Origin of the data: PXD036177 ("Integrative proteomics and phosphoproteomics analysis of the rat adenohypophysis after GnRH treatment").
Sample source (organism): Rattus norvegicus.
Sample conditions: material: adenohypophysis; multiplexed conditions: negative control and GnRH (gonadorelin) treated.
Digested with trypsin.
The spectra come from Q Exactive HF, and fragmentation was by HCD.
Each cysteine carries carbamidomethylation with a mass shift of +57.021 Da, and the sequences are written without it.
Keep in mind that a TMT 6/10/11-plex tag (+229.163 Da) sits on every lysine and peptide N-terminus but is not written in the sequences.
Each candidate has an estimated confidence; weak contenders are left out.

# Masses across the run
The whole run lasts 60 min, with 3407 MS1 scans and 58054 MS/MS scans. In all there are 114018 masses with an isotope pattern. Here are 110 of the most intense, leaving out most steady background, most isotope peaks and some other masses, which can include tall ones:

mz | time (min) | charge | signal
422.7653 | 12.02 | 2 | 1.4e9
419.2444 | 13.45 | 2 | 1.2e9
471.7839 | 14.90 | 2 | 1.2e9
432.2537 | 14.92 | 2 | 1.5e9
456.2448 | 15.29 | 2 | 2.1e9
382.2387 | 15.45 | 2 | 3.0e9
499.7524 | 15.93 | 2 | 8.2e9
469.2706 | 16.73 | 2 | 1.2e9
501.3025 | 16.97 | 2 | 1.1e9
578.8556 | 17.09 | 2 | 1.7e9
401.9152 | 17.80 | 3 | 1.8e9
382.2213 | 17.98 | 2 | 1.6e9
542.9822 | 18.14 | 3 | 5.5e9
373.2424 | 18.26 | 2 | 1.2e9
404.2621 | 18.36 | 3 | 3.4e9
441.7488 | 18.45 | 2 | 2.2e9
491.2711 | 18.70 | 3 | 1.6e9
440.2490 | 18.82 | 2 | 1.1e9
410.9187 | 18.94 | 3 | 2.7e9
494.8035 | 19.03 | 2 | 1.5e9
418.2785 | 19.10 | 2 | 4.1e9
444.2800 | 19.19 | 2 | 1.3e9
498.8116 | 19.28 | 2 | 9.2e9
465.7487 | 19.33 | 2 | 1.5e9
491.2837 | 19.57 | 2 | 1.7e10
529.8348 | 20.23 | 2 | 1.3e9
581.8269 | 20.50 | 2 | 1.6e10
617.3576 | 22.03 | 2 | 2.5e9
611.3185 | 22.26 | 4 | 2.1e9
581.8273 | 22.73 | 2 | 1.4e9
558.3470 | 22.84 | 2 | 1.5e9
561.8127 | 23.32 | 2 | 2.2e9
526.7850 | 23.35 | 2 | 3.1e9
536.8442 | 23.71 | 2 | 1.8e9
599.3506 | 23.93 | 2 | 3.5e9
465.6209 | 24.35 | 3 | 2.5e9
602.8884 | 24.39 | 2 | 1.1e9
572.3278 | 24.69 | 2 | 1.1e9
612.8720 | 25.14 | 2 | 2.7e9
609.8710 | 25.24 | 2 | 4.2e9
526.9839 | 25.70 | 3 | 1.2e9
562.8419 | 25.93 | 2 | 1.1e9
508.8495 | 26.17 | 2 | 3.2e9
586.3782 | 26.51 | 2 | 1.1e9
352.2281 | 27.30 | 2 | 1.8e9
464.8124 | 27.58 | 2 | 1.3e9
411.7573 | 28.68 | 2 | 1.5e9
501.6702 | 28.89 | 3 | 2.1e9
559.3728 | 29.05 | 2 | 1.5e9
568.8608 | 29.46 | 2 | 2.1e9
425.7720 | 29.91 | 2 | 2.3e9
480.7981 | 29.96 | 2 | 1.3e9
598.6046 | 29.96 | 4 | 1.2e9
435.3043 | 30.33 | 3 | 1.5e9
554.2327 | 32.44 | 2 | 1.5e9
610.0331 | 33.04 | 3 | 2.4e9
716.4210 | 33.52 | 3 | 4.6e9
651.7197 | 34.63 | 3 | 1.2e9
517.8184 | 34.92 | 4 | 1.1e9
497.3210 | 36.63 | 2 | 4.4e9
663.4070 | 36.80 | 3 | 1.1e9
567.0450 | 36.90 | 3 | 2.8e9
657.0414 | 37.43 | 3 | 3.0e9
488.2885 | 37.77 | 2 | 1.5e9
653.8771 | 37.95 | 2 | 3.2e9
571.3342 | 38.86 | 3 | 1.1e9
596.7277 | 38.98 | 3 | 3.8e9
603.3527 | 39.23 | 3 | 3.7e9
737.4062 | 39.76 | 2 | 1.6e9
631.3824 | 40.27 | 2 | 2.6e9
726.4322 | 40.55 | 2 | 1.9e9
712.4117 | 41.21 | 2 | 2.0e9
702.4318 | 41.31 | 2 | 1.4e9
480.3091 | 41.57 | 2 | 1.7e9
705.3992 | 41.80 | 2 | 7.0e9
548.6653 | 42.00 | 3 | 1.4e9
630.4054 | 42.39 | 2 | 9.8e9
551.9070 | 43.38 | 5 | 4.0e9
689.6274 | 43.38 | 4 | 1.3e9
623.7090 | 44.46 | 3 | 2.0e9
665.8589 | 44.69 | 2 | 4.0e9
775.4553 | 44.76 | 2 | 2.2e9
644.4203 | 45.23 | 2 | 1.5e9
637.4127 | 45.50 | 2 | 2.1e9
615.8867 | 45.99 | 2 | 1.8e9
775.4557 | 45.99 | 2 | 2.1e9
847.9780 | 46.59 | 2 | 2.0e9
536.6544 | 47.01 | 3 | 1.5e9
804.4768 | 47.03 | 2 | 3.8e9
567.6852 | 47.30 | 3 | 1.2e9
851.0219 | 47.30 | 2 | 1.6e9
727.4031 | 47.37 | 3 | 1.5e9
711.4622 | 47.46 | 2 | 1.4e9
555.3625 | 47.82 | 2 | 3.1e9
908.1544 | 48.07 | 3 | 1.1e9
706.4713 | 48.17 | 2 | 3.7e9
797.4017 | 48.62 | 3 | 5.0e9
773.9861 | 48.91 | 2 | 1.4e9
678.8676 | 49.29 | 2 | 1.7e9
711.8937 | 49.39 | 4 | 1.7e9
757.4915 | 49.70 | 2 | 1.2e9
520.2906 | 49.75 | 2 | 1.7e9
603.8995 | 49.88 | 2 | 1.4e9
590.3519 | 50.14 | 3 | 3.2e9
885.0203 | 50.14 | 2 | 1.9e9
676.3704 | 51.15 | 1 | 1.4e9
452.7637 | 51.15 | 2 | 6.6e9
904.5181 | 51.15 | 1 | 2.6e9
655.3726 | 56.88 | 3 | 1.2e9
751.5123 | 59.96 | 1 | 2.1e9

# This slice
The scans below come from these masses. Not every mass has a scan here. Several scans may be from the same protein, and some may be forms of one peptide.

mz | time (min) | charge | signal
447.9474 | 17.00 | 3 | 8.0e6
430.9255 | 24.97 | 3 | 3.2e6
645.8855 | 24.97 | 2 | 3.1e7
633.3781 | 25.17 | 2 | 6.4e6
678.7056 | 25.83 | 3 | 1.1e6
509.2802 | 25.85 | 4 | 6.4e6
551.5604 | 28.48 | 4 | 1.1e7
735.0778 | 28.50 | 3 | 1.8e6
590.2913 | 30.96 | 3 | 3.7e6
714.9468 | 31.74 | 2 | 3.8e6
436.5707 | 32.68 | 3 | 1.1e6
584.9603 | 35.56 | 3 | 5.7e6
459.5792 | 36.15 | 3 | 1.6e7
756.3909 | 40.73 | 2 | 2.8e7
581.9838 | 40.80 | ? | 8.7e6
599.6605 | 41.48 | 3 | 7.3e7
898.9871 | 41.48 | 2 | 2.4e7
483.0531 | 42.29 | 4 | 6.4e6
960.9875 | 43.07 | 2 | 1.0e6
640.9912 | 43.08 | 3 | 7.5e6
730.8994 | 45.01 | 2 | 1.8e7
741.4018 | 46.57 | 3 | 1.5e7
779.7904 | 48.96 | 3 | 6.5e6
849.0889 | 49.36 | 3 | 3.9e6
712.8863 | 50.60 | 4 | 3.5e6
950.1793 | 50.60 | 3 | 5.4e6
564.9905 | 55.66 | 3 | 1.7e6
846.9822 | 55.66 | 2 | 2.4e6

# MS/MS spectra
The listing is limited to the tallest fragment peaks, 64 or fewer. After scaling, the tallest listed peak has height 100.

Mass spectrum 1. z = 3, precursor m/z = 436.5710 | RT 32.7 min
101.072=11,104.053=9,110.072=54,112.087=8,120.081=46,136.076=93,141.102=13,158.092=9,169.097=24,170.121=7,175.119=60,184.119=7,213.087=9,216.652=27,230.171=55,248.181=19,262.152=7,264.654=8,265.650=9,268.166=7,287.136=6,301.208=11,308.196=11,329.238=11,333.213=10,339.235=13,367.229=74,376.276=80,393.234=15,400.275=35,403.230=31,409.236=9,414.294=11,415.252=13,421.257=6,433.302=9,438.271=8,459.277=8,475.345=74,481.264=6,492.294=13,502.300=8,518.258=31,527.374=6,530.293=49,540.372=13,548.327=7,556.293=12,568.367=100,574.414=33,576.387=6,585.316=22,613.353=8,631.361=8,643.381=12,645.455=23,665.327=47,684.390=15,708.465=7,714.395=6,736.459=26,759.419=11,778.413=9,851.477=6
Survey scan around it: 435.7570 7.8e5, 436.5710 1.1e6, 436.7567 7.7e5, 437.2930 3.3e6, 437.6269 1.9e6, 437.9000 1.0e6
Rank 1: HYLFDVQ(deam)R
How sure: 99%
Source protein: ATP synthase peripheral stalk subunit b, mitochondrial (Atp5pb, P19511)
Fragment assignments:
y1: 175.119
y3: 403.230
y4: 518.258
y5: 665.327
y6: 778.413
b1: 367.229
b1++: 184.119
b2: 530.293
b2++: 265.650
b3: 643.381
y1-NH3: 158.092
y2-NH3: 287.136
a1: 339.235
a2: 502.300
imm(H): 110.072
imm(R-NH3): 112.087
imm(F): 120.081
imm(Y): 136.076
whole tag: 230.171

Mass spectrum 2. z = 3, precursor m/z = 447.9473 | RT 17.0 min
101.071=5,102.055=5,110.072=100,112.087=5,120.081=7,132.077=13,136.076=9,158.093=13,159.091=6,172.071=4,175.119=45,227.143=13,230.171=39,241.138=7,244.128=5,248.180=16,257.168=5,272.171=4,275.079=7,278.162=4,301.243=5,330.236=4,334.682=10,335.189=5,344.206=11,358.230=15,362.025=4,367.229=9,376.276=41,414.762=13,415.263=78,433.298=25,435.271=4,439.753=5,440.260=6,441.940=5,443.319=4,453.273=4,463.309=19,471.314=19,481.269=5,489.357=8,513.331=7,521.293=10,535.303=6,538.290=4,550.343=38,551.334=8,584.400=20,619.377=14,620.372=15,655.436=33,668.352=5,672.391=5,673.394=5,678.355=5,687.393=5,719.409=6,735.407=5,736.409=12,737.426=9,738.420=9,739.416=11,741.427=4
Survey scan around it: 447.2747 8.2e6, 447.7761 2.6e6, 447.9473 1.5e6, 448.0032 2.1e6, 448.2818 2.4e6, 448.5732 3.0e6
Rank 1: QIIAHSSK
How sure: 99%
Source protein: Rab3 GTPase-activating protein catalytic subunit (Rab3gap1, F1LP59)
Fragment assignments:
y1: 376.276
y2: 463.309
y3: 550.343
y4: 687.393
y4++: 344.206
b1: 358.230
b2: 471.314
b3: 584.400
b4: 655.436
a1: 330.236
a2: 443.319
prec-H2O+++: 441.940
internal IIAH: 435.271
imm(Q): 101.071
imm(H): 110.072
whole tag: 230.171

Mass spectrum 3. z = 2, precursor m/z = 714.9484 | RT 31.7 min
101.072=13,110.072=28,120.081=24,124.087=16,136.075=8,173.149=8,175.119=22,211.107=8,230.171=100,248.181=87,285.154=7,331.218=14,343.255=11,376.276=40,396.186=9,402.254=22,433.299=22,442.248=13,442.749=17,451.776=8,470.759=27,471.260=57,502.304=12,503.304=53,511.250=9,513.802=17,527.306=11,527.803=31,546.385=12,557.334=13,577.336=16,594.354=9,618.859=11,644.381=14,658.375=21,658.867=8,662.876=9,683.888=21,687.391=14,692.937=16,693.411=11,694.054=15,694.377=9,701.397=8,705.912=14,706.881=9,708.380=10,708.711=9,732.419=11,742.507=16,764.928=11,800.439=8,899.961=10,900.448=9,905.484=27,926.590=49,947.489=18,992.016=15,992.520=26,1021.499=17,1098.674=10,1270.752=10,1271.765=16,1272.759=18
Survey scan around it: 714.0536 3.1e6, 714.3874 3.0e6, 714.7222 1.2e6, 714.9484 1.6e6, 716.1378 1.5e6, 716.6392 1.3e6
Rank 1: TATPSPVLGK
How sure: 99%
Source protein: von Willebrand factor A domain containing 5B1 (Vwa5b1, D3ZP60)
Fragment assignments:
y1: 376.276
y2: 433.299
y3: 546.385
y5: 742.507
y7: 926.590
y9: 1098.674
b1: 331.218
b2: 402.254
b3: 503.304
b5: 687.391
whole tag: 230.171

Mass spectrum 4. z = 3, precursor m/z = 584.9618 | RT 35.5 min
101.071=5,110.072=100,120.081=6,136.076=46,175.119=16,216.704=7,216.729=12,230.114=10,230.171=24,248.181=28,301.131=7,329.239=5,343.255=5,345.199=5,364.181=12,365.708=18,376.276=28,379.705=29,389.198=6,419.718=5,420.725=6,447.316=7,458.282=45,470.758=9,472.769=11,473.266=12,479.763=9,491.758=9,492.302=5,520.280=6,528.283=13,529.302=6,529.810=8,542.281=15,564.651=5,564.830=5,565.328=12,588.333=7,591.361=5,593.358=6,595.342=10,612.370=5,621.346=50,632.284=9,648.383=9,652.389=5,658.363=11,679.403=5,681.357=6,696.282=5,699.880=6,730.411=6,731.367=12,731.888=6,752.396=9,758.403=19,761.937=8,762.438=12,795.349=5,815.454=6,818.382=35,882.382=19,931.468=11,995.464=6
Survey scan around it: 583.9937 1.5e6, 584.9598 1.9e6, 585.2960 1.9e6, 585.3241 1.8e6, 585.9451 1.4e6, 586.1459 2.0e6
Rank 1: LDYHISVQDM(ox)MR
How sure: 55%
Other contenders: LDYHISVQDMM(ox)R (40%)
Source protein: ATP synthase peripheral stalk subunit b, mitochondrial (Atp5pb, P19511)
Fragment assignments, taking the likeliest candidate:
y1: 175.119
y5: 696.282
y6: 795.349
y7: 882.382
y8: 995.464
b1: 343.255
b2: 458.282
b3: 621.346
b4: 758.403
b4++: 379.705
b6++: 479.763
b7++: 529.302
y3-CH4SO: 389.198
y5-CH4SO: 632.284
y7-CH4SO: 818.382
y8-CH4SO: 931.468
b6-H2O++: 470.758
a4: 730.411
internal YH: 301.131
imm(Q): 101.071
imm(H): 110.072
imm(Y): 136.076
whole tag: 230.171

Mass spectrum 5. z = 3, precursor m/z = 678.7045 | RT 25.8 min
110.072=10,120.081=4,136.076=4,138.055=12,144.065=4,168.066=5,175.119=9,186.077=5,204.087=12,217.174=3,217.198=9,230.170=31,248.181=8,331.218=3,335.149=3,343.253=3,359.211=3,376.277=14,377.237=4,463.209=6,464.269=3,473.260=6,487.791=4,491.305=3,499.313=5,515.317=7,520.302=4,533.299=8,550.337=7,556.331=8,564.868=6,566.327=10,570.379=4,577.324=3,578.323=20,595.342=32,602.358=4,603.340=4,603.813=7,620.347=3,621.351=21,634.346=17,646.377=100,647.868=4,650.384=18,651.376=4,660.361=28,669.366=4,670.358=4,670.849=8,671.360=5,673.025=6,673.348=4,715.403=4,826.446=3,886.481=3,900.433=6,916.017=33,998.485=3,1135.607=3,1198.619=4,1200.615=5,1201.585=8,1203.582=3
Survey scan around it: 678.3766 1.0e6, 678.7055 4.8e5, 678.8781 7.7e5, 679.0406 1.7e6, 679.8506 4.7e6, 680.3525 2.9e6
Rank 1: RGPQGYGFNLHSDK
How sure: 90%
Source protein: Na(+)/H(+) exchange regulatory cofactor NHE-RF2 (Nherf2, Q920G2)
Fragment assignments:
y1: 376.277
y2: 491.305
y4: 715.403
b7++: 473.260
b9++: 603.813
b10++: 660.361
b4-H2O: 650.384
b4-NH3: 651.376
prec-NH3+++: 673.025
imm(H): 110.072
imm(F): 120.081
imm(Y): 136.076
whole tag: 230.170

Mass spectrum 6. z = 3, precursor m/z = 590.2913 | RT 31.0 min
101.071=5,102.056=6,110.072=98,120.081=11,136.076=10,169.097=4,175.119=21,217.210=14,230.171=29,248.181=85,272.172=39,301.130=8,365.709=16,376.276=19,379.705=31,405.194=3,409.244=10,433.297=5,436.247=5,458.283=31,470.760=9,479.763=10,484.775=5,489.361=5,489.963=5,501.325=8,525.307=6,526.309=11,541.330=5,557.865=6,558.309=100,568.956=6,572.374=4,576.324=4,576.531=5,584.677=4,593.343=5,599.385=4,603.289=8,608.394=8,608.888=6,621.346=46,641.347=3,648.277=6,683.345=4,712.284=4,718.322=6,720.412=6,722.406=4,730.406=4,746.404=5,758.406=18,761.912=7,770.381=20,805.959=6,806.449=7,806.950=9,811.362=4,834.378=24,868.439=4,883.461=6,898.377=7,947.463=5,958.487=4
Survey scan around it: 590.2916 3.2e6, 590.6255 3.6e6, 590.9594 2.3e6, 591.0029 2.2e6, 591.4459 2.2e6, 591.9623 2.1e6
Rank 1: LDYHISVQDM(ox)M(ox)R
How sure: 99%
Source protein: ATP synthase peripheral stalk subunit b, mitochondrial (Atp5pb, P19511)
Fragment assignments:
y1: 175.119
y5: 712.284
y7: 898.377
b2: 458.283
b3: 621.346
b4: 758.406
b4++: 379.705
b5++: 436.247
b6++: 479.763
y3-CH4SO: 405.194
y5-CH4SO: 648.277
y7-CH4SO: 834.378
y8-CH4SO: 947.463
b6-H2O++: 470.760
a3: 593.343
a4: 730.406
prec-CH4SO+++: 568.956
imm(Q): 101.071
imm(H): 110.072
imm(Y): 136.076
whole tag: 230.171

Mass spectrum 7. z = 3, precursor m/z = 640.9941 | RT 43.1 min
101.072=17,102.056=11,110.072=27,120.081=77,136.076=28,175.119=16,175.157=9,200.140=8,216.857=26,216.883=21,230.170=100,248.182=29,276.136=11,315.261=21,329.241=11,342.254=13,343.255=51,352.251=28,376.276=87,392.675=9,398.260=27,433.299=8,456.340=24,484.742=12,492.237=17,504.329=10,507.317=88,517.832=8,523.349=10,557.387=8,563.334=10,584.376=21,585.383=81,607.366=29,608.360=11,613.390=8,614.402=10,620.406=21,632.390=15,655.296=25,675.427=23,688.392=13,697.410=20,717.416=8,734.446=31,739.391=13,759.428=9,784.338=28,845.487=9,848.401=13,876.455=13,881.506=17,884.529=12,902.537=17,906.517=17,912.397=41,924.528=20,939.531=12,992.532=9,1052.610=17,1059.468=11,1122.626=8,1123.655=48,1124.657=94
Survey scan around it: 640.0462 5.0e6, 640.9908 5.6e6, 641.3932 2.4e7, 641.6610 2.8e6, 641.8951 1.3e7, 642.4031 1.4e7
Rank 1: DM(ox)YEQFQNIMK
How sure: 99%
Source protein: Signal recognition particle subunit SRP54 (Srp54, Q6AYB5)
Fragment assignments:
y1: 376.276
y2: 507.317
y3: 620.406
y4: 734.446
b2: 492.237
b3: 655.296
b4: 784.338
b5: 912.397
b6: 1059.468
y4-NH3: 717.416
b5-CH4SO: 848.401
imm(Q): 101.072
imm(E): 102.056
imm(F): 120.081
imm(Y): 136.076
whole tag: 230.170

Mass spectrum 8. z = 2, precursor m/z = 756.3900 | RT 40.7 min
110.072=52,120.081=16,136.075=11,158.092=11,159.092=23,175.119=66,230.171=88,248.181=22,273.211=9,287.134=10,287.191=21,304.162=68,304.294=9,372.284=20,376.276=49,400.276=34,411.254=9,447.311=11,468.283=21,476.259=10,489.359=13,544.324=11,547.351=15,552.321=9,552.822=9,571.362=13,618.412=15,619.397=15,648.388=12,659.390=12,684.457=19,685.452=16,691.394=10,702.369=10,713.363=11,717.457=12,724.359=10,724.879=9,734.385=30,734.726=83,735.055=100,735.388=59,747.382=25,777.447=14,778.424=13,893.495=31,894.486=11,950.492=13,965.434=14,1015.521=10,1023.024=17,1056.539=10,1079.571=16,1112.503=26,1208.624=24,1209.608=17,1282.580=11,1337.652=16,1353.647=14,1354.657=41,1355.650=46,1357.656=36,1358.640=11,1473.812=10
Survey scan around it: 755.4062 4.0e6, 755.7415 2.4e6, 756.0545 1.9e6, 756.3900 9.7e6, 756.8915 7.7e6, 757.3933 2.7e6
Rank 1: GIFTSGTWEER
How sure: 99%
Source protein: Rab3 GTPase-activating protein catalytic subunit (Rab3gap1, F1LP59)
Fragment assignments:
y1: 175.119
y2: 304.162
y8: 965.434
y9: 1112.503
b1: 287.191
b2: 400.276
b3: 547.351
b4: 648.388
b7: 893.495
b8: 1079.571
b9: 1208.624
b10: 1337.652
y1-NH3: 158.092
y2-NH3: 287.134
a2: 372.284
prec-H2O++: 747.382
imm(F): 120.081
imm(W): 159.092
whole tag: 230.171

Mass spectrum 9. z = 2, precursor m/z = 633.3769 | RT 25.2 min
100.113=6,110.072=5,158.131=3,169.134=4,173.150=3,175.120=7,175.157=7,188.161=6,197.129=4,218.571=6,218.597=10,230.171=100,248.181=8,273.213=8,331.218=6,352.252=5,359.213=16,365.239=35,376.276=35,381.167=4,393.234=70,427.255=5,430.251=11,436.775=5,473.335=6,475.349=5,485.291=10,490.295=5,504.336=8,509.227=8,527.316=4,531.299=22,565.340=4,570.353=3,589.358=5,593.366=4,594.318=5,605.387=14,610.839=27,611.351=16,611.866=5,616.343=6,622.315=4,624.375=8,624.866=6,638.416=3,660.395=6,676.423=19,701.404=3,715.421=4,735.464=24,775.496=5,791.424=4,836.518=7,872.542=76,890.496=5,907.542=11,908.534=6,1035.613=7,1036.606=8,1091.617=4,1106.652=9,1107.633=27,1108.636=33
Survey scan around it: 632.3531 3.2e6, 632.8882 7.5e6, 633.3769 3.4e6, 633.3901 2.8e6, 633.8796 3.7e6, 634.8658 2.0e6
Rank 1: EATPYVK
How sure: 90%
Source protein: Beta-1-syntrophin (Sntb1, A6HRH8)
Fragment assignments:
y1: 376.276
y2: 475.349
y3: 638.416
y4: 735.464
y5: 836.518
y6: 907.542
b1: 359.213
b2: 430.251
b3: 531.299
b5: 791.424
b6: 890.496
a1: 331.218
prec-H2O++: 624.375
prec-NH3++: 624.866
whole tag: 230.171
Apparently also in the isolation window: YPVATQK (2+, m/z 632.89): y2 504.336, b3 589.358, y3 605.387, b4 660.395, y4 676.423, y5 775.496, y6 872.542

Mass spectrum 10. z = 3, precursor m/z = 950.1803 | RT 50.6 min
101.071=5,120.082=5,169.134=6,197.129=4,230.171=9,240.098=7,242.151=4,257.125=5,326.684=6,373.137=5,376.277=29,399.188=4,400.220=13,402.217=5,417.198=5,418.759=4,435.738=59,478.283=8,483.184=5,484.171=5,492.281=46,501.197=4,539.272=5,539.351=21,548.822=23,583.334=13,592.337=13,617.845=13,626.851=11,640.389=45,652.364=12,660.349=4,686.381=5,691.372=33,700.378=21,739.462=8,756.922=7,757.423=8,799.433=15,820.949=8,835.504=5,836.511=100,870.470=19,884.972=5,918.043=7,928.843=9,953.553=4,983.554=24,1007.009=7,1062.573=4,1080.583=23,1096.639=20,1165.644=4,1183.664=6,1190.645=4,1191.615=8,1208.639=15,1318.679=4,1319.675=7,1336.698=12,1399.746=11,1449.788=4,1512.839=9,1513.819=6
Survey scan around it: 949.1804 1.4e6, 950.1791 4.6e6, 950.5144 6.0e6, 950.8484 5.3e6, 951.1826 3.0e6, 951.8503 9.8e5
Rank 1: GDHLFALLSSEIQQEDPVTYK
How sure: 99%
Source protein: RNA helicase (Mov10, A6K3P8)
Fragment assignments:
y1: 376.277
y3: 640.389
y4: 739.462
y5: 836.511
y5++: 418.759
y7: 1080.583
y8: 1208.639
y9: 1336.698
y10: 1449.788
b2: 402.217
b4: 652.364
b4++: 326.684
b5: 799.433
b5++: 400.220
b6: 870.470
b6++: 435.738
b7: 983.554
b7++: 492.281
b8: 1096.639
b8++: 548.822
b9: 1183.664
b9++: 592.337
b11: 1399.746
b11++: 700.378
b12: 1512.839
b12++: 756.922
b13++: 820.949
b14++: 884.972
b16++: 1007.009
y7-H2O: 1062.573
y8-NH3: 1191.615
y9-H2O: 1318.679
y9-NH3: 1319.675
b9-H2O++: 583.334
b10-H2O++: 626.851
b11-H2O++: 691.372
internal PV-CO: 169.134
internal PV: 197.129
internal IQ: 242.151
internal QQ: 257.125
internal QED: 373.137
internal LSSE: 417.198
internal QQED: 501.197
imm(Q): 101.071
imm(F): 120.082
whole tag: 230.171
b12++ iso1: 757.423

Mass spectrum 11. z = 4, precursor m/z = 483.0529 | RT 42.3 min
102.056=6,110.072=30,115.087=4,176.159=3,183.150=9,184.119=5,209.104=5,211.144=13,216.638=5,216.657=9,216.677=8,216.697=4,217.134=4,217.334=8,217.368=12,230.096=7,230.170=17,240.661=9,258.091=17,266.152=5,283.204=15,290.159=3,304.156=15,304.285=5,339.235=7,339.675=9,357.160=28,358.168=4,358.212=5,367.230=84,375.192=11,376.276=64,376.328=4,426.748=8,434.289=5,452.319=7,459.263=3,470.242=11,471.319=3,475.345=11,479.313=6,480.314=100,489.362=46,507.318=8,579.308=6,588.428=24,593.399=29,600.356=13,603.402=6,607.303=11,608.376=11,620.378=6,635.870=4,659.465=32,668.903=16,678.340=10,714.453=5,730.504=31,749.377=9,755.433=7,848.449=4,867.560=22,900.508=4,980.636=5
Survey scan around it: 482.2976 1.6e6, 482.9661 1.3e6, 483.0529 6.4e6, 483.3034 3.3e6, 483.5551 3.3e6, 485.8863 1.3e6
Rank 1: HLLPCVIHAAVLK
How sure: 99%
Source protein: Rab3 GTPase-activating protein catalytic subunit (Rab3gap1, F1LP59)
Fragment assignments:
y1: 376.276
y2: 489.362
y3: 588.428
y4: 659.465
y5: 730.504
y6: 867.560
y6++: 434.289
y9++: 620.378
y10++: 668.903
b1: 367.230
b1++: 184.119
b2: 480.314
b2++: 240.661
b3: 593.399
b8++: 600.356
b9++: 635.870
a1: 339.235
a2: 452.319
internal LP-CO: 183.150
internal HA: 209.104
internal LP: 211.144
internal PC-CO: 230.096
internal PC: 258.091
internal PCV: 357.160
internal LPCV: 470.242
internal PCVIH: 607.303
internal PCVIHA: 678.340
imm(H): 110.072
whole tag: 230.170

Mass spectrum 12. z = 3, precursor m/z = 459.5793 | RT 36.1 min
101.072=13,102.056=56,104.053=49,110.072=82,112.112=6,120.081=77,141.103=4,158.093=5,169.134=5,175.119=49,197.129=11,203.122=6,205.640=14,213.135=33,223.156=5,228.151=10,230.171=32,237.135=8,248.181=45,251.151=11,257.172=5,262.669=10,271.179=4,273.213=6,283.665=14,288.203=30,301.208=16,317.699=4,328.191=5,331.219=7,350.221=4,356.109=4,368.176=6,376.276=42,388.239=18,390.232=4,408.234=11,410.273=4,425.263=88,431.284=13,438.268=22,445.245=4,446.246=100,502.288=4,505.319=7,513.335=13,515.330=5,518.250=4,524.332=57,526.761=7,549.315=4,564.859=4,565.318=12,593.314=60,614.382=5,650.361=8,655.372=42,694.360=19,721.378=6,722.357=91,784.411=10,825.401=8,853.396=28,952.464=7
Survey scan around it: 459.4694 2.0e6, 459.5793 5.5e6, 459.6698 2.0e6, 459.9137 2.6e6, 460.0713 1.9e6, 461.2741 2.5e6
Rank 1: TDFEMVHLR
How sure: 99%
Source protein: Rab3 GTPase-activating protein catalytic subunit (Rab3gap1, F1LP59)
Fragment assignments:
y1: 175.119
y2: 288.203
y3: 425.263
y3++: 213.135
y4: 524.332
y4++: 262.669
y5: 655.372
y5++: 328.191
y6: 784.411
b1: 331.219
b2: 446.246
b3: 593.314
b4: 722.357
b5: 853.396
b6: 952.464
y1-NH3: 158.093
y2-NH3: 271.179
y3-NH3: 408.234
a3: 565.318
a4: 694.360
a5: 825.401
internal HL-CO: 223.156
internal VH: 237.135
internal HL: 251.151
internal VHL: 350.221
internal MVH: 368.176
imm(E): 102.056
imm(M): 104.053
imm(H): 110.072
imm(F): 120.081
whole tag: 230.171

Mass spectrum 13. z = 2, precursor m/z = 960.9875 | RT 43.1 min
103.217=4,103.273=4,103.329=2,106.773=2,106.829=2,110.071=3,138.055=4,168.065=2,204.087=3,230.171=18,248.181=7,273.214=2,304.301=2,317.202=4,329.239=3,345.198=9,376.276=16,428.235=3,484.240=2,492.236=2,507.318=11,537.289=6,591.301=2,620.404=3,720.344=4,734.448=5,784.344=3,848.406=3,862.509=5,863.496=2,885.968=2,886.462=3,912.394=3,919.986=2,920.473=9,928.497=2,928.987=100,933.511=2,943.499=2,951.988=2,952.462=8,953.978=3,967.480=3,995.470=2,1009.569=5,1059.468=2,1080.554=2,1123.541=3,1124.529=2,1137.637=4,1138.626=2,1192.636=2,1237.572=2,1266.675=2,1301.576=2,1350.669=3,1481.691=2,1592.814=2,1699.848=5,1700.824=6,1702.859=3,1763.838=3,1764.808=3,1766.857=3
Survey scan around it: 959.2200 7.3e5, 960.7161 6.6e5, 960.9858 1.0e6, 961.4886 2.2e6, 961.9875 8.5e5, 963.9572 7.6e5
Same neutral mass as scan 7, in a different charge state and at about the same time. Recurring here: scan 7's b2, b4, b5, b6, y1, y2, y3 and y4.
Rank 1: DM(ox)YEQFQNIMK
How sure: 99%
Source protein: Signal recognition particle subunit SRP54 (Srp54, Q6AYB5)
Fragment assignments:
y1: 376.276
y2: 507.318
y3: 620.404
y4: 734.448
y5: 862.509
y6: 1009.569
y7: 1137.637
y8: 1266.675
b1: 345.198
b2: 492.236
b4: 784.344
b5: 912.394
b6: 1059.468
b8: 1301.576
b2-CH4SO: 428.235
b3-CH4SO: 591.301
b4-CH4SO: 720.344
b5-CH4SO: 848.406
b6-CH4SO: 995.470
b8-CH4SO: 1237.572
b10-CH4SO: 1481.691
a1: 317.202
prec-CH4SO++: 928.987
prec-H2O++: 951.988
prec-NH3++: 952.462
whole tag: 230.171

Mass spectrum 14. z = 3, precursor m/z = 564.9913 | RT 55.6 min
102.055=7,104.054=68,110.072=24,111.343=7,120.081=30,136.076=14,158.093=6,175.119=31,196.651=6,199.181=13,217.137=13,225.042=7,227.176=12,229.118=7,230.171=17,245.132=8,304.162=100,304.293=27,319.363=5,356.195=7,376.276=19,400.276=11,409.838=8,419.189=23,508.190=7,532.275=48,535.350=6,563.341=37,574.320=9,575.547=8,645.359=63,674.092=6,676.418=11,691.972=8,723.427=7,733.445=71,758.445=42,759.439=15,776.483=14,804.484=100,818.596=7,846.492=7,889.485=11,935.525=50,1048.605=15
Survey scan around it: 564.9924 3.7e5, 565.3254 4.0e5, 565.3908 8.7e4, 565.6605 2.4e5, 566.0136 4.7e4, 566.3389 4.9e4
Rank 1: IGYLGAMLLLDER
How sure: 99%
Source protein: AP-1 complex subunit gamma (Ap1g1, A0A8I5Y697)
Fragment assignments:
y1: 175.119
y2: 304.162
y3: 419.189
y4: 532.275
y5: 645.359
y6: 758.445
y7: 889.485
b2: 400.276
b3: 563.341
b4: 676.418
b5: 733.445
b6: 804.484
b7: 935.525
b8: 1048.605
y1-NH3: 158.093
a3: 535.350
internal LL-CO: 199.181
internal ML-CO: 217.137
internal LL: 227.176
internal LD: 229.118
internal ML: 245.132
imm(E): 102.055
imm(M): 104.054
imm(Y): 136.076
whole tag: 230.171

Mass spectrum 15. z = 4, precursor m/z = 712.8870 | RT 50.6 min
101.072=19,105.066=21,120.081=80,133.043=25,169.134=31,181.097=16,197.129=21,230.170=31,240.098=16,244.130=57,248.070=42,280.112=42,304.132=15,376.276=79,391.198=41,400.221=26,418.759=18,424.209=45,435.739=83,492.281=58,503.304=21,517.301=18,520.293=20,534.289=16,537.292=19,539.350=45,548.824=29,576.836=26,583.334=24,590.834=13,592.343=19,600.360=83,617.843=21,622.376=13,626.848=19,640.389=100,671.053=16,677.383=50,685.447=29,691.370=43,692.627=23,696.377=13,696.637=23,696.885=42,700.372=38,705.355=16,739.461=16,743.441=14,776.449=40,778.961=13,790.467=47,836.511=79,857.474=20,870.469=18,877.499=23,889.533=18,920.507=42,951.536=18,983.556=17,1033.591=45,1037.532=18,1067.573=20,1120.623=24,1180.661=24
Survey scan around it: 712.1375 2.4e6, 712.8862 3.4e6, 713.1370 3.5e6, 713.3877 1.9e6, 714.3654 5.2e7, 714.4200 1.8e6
Same neutral mass as scan 10, at another charge and at about the same time. The peaks in common include that scan's b8++, b9++, b11++, y1, y3, y4, y5 and y5++.
Rank 1: GDHLFALLSSEIQQEDPVTYK
How sure: 99%
Source protein: RNA helicase (Mov10, A6K3P8)
Fragment assignments:
y1: 376.276
y3: 640.389
y4: 739.461
y5: 836.511
y5++: 418.759
y6: 951.536
b5++: 400.221
b6: 870.469
b6++: 435.739
b7: 983.556
b7++: 492.281
b8++: 548.824
b9++: 592.343
b11++: 700.372
y3-H2O: 622.376
b9-H2O++: 583.334
b10-H2O++: 626.848
b11-H2O++: 691.370
internal PV-CO: 169.134
internal PV: 197.129
imm(Q): 101.072
imm(F): 120.081
whole tag: 230.170

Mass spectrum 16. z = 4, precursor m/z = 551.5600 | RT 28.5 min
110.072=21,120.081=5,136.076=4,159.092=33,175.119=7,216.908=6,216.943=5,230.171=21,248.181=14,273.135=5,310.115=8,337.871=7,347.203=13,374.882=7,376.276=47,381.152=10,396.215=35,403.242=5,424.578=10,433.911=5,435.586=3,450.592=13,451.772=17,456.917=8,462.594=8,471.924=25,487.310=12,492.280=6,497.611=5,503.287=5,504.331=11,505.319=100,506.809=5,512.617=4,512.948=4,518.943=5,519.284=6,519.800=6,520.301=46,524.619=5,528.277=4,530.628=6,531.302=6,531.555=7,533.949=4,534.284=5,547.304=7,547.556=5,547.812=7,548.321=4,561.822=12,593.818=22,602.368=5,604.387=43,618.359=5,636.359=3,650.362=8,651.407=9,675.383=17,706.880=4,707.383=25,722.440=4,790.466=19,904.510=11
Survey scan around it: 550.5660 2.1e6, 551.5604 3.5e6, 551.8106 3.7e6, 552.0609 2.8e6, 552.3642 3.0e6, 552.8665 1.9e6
Rank 1: KEGEHM(ox)INWVEK
How sure: 99%
Source protein: ATP synthase peripheral stalk subunit b, mitochondrial (Atp5pb, P19511)
Fragment assignments:
y1: 376.276
y2: 505.319
y3: 604.387
y4: 790.466
y5: 904.510
b4++: 451.772
b5++: 520.301
b5+++: 347.203
b6++: 593.818
b6+++: 396.215
b7++: 650.362
b7+++: 433.911
b8++: 707.383
b8+++: 471.924
b9+++: 533.949
y2-H2O: 487.310
prec-NH3++++: 547.304
imm(H): 110.072
imm(W): 159.092
whole tag: 230.171
b9+++ iso1: 534.284
prec-NH3++++ iso1: 547.556
prec-NH3++++ iso2: 547.812

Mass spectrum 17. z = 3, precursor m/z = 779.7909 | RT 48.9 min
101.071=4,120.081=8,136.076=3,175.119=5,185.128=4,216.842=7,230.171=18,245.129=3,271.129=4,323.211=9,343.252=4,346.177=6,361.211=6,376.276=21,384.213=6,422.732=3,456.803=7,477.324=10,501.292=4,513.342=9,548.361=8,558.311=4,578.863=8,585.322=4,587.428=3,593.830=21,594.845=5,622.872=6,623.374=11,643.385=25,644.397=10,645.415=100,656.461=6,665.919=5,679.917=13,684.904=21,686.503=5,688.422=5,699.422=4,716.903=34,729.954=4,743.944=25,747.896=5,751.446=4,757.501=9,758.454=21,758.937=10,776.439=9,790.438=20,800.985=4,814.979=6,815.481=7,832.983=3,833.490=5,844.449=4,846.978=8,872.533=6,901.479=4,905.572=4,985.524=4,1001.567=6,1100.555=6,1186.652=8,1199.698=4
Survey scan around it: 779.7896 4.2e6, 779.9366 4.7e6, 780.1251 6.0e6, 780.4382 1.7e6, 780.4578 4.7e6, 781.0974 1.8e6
Rank 1: KVPELMEM(ox)FLPATK
How sure: 99%
Source protein: AP-1 complex subunit gamma (Ap1g1, A0A8I5Y697)
Fragment assignments:
y1: 376.276
y2: 477.324
y3: 548.361
y4: 645.415
y4++: 323.211
y6: 905.572
b1: 587.428
b2: 686.503
b4++: 456.803
b5++: 513.342
b6++: 578.863
b7++: 643.385
b8++: 716.903
b9++: 790.438
b10++: 846.978
prec-CH4SO+++: 758.454
imm(F): 120.081
whole tag: 230.171

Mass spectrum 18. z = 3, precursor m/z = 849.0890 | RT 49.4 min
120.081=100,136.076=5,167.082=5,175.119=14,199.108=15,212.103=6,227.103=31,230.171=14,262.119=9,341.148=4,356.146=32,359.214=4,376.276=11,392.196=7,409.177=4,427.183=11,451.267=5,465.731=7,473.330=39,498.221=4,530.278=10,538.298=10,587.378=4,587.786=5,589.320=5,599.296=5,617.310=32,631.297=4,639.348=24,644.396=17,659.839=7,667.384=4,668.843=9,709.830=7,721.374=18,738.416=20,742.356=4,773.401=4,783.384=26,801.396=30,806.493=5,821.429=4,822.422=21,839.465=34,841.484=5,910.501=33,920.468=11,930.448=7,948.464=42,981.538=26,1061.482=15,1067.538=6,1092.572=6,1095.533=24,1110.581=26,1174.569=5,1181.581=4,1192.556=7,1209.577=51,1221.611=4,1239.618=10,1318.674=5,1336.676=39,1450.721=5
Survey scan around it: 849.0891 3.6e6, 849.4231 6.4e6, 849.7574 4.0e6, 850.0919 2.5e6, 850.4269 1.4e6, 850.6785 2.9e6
Rank 1: EGNSPSFFNPEEAATVTSYLR
How sure: 99%
Source protein: RNA helicase (Mov10, A6K3P8)
Fragment assignments:
y1: 175.119
y3: 451.267
y4: 538.298
y5: 639.348
y6: 738.416
y7: 839.465
y8: 910.501
y9: 981.538
y10: 1110.581
y11: 1239.618
y12: 1336.676
y12++: 668.843
y13: 1450.721
b1: 359.214
b3: 530.278
b4: 617.310
b6: 801.396
b7: 948.464
b8: 1095.533
b9: 1209.577
y10-H2O: 1092.572
y11-H2O: 1221.611
y12-H2O: 1318.674
y12-H2O++: 659.839
b4-H2O: 599.296
b6-H2O: 783.384
b7-H2O: 930.448
b9-NH3: 1192.556
a6: 773.401
a7: 920.468
a8: 1067.538
a9: 1181.581
internal PE-CO: 199.108
internal NP: 212.103
internal PE: 227.103
internal FN: 262.119
internal NPE: 341.148
internal PEE: 356.146
internal PEEA: 427.183
internal PEEAA: 498.221
imm(F): 120.081
imm(Y): 136.076
whole tag: 230.171

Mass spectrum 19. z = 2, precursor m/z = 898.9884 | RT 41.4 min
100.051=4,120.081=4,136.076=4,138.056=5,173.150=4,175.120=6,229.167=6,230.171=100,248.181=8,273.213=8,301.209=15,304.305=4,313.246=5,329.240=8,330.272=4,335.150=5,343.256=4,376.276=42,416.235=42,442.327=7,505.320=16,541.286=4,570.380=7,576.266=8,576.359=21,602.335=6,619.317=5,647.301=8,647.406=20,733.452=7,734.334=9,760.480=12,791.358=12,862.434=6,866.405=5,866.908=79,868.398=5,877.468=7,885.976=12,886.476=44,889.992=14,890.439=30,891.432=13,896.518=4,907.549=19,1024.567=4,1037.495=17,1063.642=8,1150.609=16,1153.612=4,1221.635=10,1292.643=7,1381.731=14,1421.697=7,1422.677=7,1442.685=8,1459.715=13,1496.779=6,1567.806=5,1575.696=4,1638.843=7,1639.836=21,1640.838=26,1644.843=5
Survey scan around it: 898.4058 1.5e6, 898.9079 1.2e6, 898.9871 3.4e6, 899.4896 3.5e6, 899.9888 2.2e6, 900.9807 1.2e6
Rank 1: ADCASGVFLAAEK
How sure: 99%
Source protein: AP-1 complex subunit gamma (Ap1g1, A0A8I5Y697)
Fragment assignments:
y1: 376.276
y2: 505.320
y3: 576.359
y5: 760.480
y6: 907.549
y8: 1063.642
y11: 1381.731
y12: 1496.779
b1: 301.209
b2: 416.235
b3: 576.266
b4: 647.301
b5: 734.334
b6: 791.358
b7: 890.439
b8: 1037.495
b10: 1221.635
b11: 1292.643
b12: 1421.697
a1: 273.213
a7: 862.434
prec-H2O++: 889.992
imm(F): 120.081
whole tag: 230.171

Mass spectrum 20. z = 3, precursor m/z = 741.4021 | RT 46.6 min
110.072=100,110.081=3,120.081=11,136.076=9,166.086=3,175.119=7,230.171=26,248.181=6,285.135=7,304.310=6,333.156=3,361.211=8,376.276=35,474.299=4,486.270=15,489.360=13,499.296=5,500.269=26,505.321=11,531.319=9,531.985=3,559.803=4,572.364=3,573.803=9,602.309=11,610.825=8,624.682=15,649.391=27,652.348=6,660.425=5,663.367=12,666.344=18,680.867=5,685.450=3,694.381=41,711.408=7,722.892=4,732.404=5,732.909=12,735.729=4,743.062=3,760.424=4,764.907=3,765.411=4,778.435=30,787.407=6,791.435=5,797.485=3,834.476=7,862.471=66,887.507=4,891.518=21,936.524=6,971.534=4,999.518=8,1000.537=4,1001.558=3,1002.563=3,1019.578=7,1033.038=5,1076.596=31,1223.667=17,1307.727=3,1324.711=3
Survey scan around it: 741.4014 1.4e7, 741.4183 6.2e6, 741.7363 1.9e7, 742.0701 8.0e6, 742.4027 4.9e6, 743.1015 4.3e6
Rank 1: MLGYPAHFGQLECLK
How sure: 99%
Source protein: AP-1 complex subunit gamma (Ap1g1, A0A8I5Y697)
Fragment assignments:
y1: 376.276
y2: 489.360
y3: 649.391
y4: 778.435
y5: 891.518
y6: 1019.578
y7: 1076.596
y8: 1223.667
y9++: 680.867
y11++: 764.907
b1: 361.211
b2: 474.299
b3: 531.319
b4: 694.381
b5: 791.435
b6: 862.471
b7++: 500.269
b8++: 573.803
b9++: 602.309
b10++: 666.344
b12++: 787.407
y4-H2O: 760.424
y6-H2O: 1001.558
a6: 834.476
prec-NH3+++: 735.729
internal HF: 285.135
internal FGQ: 333.156
imm(H): 110.072
imm(F): 120.081
imm(Y): 136.076
whole tag: 230.171
y11++ iso1: 765.411
y6-H2O iso1: 1002.563

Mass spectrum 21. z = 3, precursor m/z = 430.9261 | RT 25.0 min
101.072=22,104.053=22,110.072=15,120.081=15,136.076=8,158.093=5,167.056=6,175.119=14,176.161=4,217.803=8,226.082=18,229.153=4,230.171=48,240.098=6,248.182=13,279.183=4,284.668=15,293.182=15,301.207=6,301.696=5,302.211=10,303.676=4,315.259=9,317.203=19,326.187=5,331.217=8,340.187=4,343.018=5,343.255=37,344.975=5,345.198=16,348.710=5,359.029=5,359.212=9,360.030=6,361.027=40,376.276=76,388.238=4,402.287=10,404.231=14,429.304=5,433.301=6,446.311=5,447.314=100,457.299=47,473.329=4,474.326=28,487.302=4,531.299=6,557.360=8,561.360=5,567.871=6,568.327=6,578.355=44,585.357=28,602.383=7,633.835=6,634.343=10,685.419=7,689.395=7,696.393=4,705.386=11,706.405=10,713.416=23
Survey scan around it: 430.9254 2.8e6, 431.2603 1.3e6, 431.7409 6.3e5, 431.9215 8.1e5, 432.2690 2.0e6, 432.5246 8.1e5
Rank 1: LNQQMAK
How sure: 99%
Source protein: Signal recognition particle subunit SRP54 (Srp54, Q6AYB5)
Fragment assignments:
y1: 376.276
y2: 447.314
y3: 578.355
b1: 343.255
b2: 457.299
b3: 585.357
b4: 713.416
y4-NH3++: 345.198
b3-NH3: 568.327
b4-NH3: 696.393
a1: 315.259
a2: 429.304
a3: 557.360
a4: 685.419
imm(Q): 101.072
imm(M): 104.053
whole tag: 230.171

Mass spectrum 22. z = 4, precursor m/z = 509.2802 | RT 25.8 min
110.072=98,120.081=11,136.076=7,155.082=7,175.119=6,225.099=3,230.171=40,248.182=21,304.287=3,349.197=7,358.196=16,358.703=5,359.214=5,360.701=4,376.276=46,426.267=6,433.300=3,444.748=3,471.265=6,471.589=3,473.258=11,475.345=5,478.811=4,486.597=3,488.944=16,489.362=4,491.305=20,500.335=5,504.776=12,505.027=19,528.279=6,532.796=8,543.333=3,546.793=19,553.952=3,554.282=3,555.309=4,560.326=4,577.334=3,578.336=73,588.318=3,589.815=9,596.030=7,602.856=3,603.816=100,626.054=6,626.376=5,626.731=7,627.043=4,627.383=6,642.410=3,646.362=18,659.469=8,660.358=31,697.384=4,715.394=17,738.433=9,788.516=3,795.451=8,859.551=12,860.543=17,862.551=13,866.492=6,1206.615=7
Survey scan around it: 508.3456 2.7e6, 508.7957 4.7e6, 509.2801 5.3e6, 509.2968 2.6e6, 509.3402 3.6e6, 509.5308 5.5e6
Same neutral mass as scan 5, in a different charge state and at about the same time. Recurring here: that scan's b7++, b9++, b10++, y1, y2 and y4.
Rank 1: RGPQGYGFNLHSDK
How sure: 99%
Source protein: Na(+)/H(+) exchange regulatory cofactor NHE-RF2 (Nherf2, Q920G2)
Fragment assignments:
y1: 376.276
y2: 491.305
y3: 578.336
y4: 715.394
b6++: 444.748
b7++: 473.258
b8++: 546.793
b9: 1206.615
b9++: 603.816
b10++: 660.358
y3-H2O: 560.326
y4-H2O: 697.384
y4-H2O++: 349.197
b2-NH3: 426.267
prec-H2O++++: 504.776
prec-NH3++++: 505.027
internal GP: 155.082
internal HS: 225.099
imm(H): 110.072
imm(F): 120.081
imm(Y): 136.076
whole tag: 230.171

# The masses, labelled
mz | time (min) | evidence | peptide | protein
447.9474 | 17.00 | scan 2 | QIIAHSSK | Rab3gap1
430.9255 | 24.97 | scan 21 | LNQQMAK | Srp54
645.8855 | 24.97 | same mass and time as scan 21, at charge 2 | LNQQMAK | Srp54
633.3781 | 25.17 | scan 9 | EATPYVK | Sntb1
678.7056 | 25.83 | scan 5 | RGPQGYGFNLHSDK | Nherf2
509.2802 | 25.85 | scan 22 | RGPQGYGFNLHSDK | Nherf2
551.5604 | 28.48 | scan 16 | KEGEHM(ox)INWVEK | Atp5pb
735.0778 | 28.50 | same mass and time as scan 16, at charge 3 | KEGEHM(ox)INWVEK | Atp5pb
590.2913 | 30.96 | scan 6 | LDYHISVQDM(ox)M(ox)R | Atp5pb
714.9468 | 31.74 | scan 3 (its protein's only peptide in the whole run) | TATPSPVLGK | Vwa5b1 (rests on one peptide)
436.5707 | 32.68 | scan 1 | HYLFDVQ(deam)R | Atp5pb
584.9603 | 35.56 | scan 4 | LDYHISVQDM(ox)MR (site uncertain) | Atp5pb
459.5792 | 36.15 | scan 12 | TDFEMVHLR | Rab3gap1
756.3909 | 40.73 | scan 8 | GIFTSGTWEER | Rab3gap1
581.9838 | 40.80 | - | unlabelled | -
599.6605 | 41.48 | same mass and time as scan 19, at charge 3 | ADCASGVFLAAEK | Ap1g1
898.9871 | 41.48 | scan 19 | ADCASGVFLAAEK | Ap1g1
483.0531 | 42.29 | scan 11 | HLLPCVIHAAVLK | Rab3gap1
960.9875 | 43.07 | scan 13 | DM(ox)YEQFQNIMK | Srp54
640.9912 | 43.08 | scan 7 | DM(ox)YEQFQNIMK | Srp54
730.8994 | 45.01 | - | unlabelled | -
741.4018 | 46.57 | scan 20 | MLGYPAHFGQLECLK | Ap1g1
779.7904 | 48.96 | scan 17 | KVPELMEM(ox)FLPATK | Ap1g1
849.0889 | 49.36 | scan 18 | EGNSPSFFNPEEAATVTSYLR | Mov10
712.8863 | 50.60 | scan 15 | GDHLFALLSSEIQQEDPVTYK | Mov10
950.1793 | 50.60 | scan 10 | GDHLFALLSSEIQQEDPVTYK | Mov10
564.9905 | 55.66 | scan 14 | IGYLGAMLLLDER | Ap1g1
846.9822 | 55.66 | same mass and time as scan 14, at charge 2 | IGYLGAMLLLDER | Ap1g1

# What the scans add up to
- Scans 1, 4, 6 and 16: 3 peptides of ATP synthase peripheral stalk subunit b, mitochondrial (Atp5pb, P19511). These scans cover residues 164-171, 197-208 and 210-221 of its 256 residues.
- Scans 2, 8, 11 and 12: 4 peptides of Rab3 GTPase-activating protein catalytic subunit (Rab3gap1, F1LP59). These scans cover residues 77-87, 214-222, 805-817 and 836-843 of its 1014 residues.
- Scans 7, 13 and 21: 2 peptides of Signal recognition particle subunit SRP54 (Srp54, Q6AYB5). These scans cover residues 331-341 and 458-464 of its 504 residues.
- Scans 10, 15 and 18: 2 peptides of RNA helicase (Mov10, A6K3P8). These scans cover residues 395-415 and 789-809 of its 1004 residues.
- Scans 14, 17, 19 and 20: 4 peptides of AP-1 complex subunit gamma (Ap1g1, A0A8I5Y697). These scans cover residues 86-100, 112-124, 195-208 and 426-438 of its 850 residues.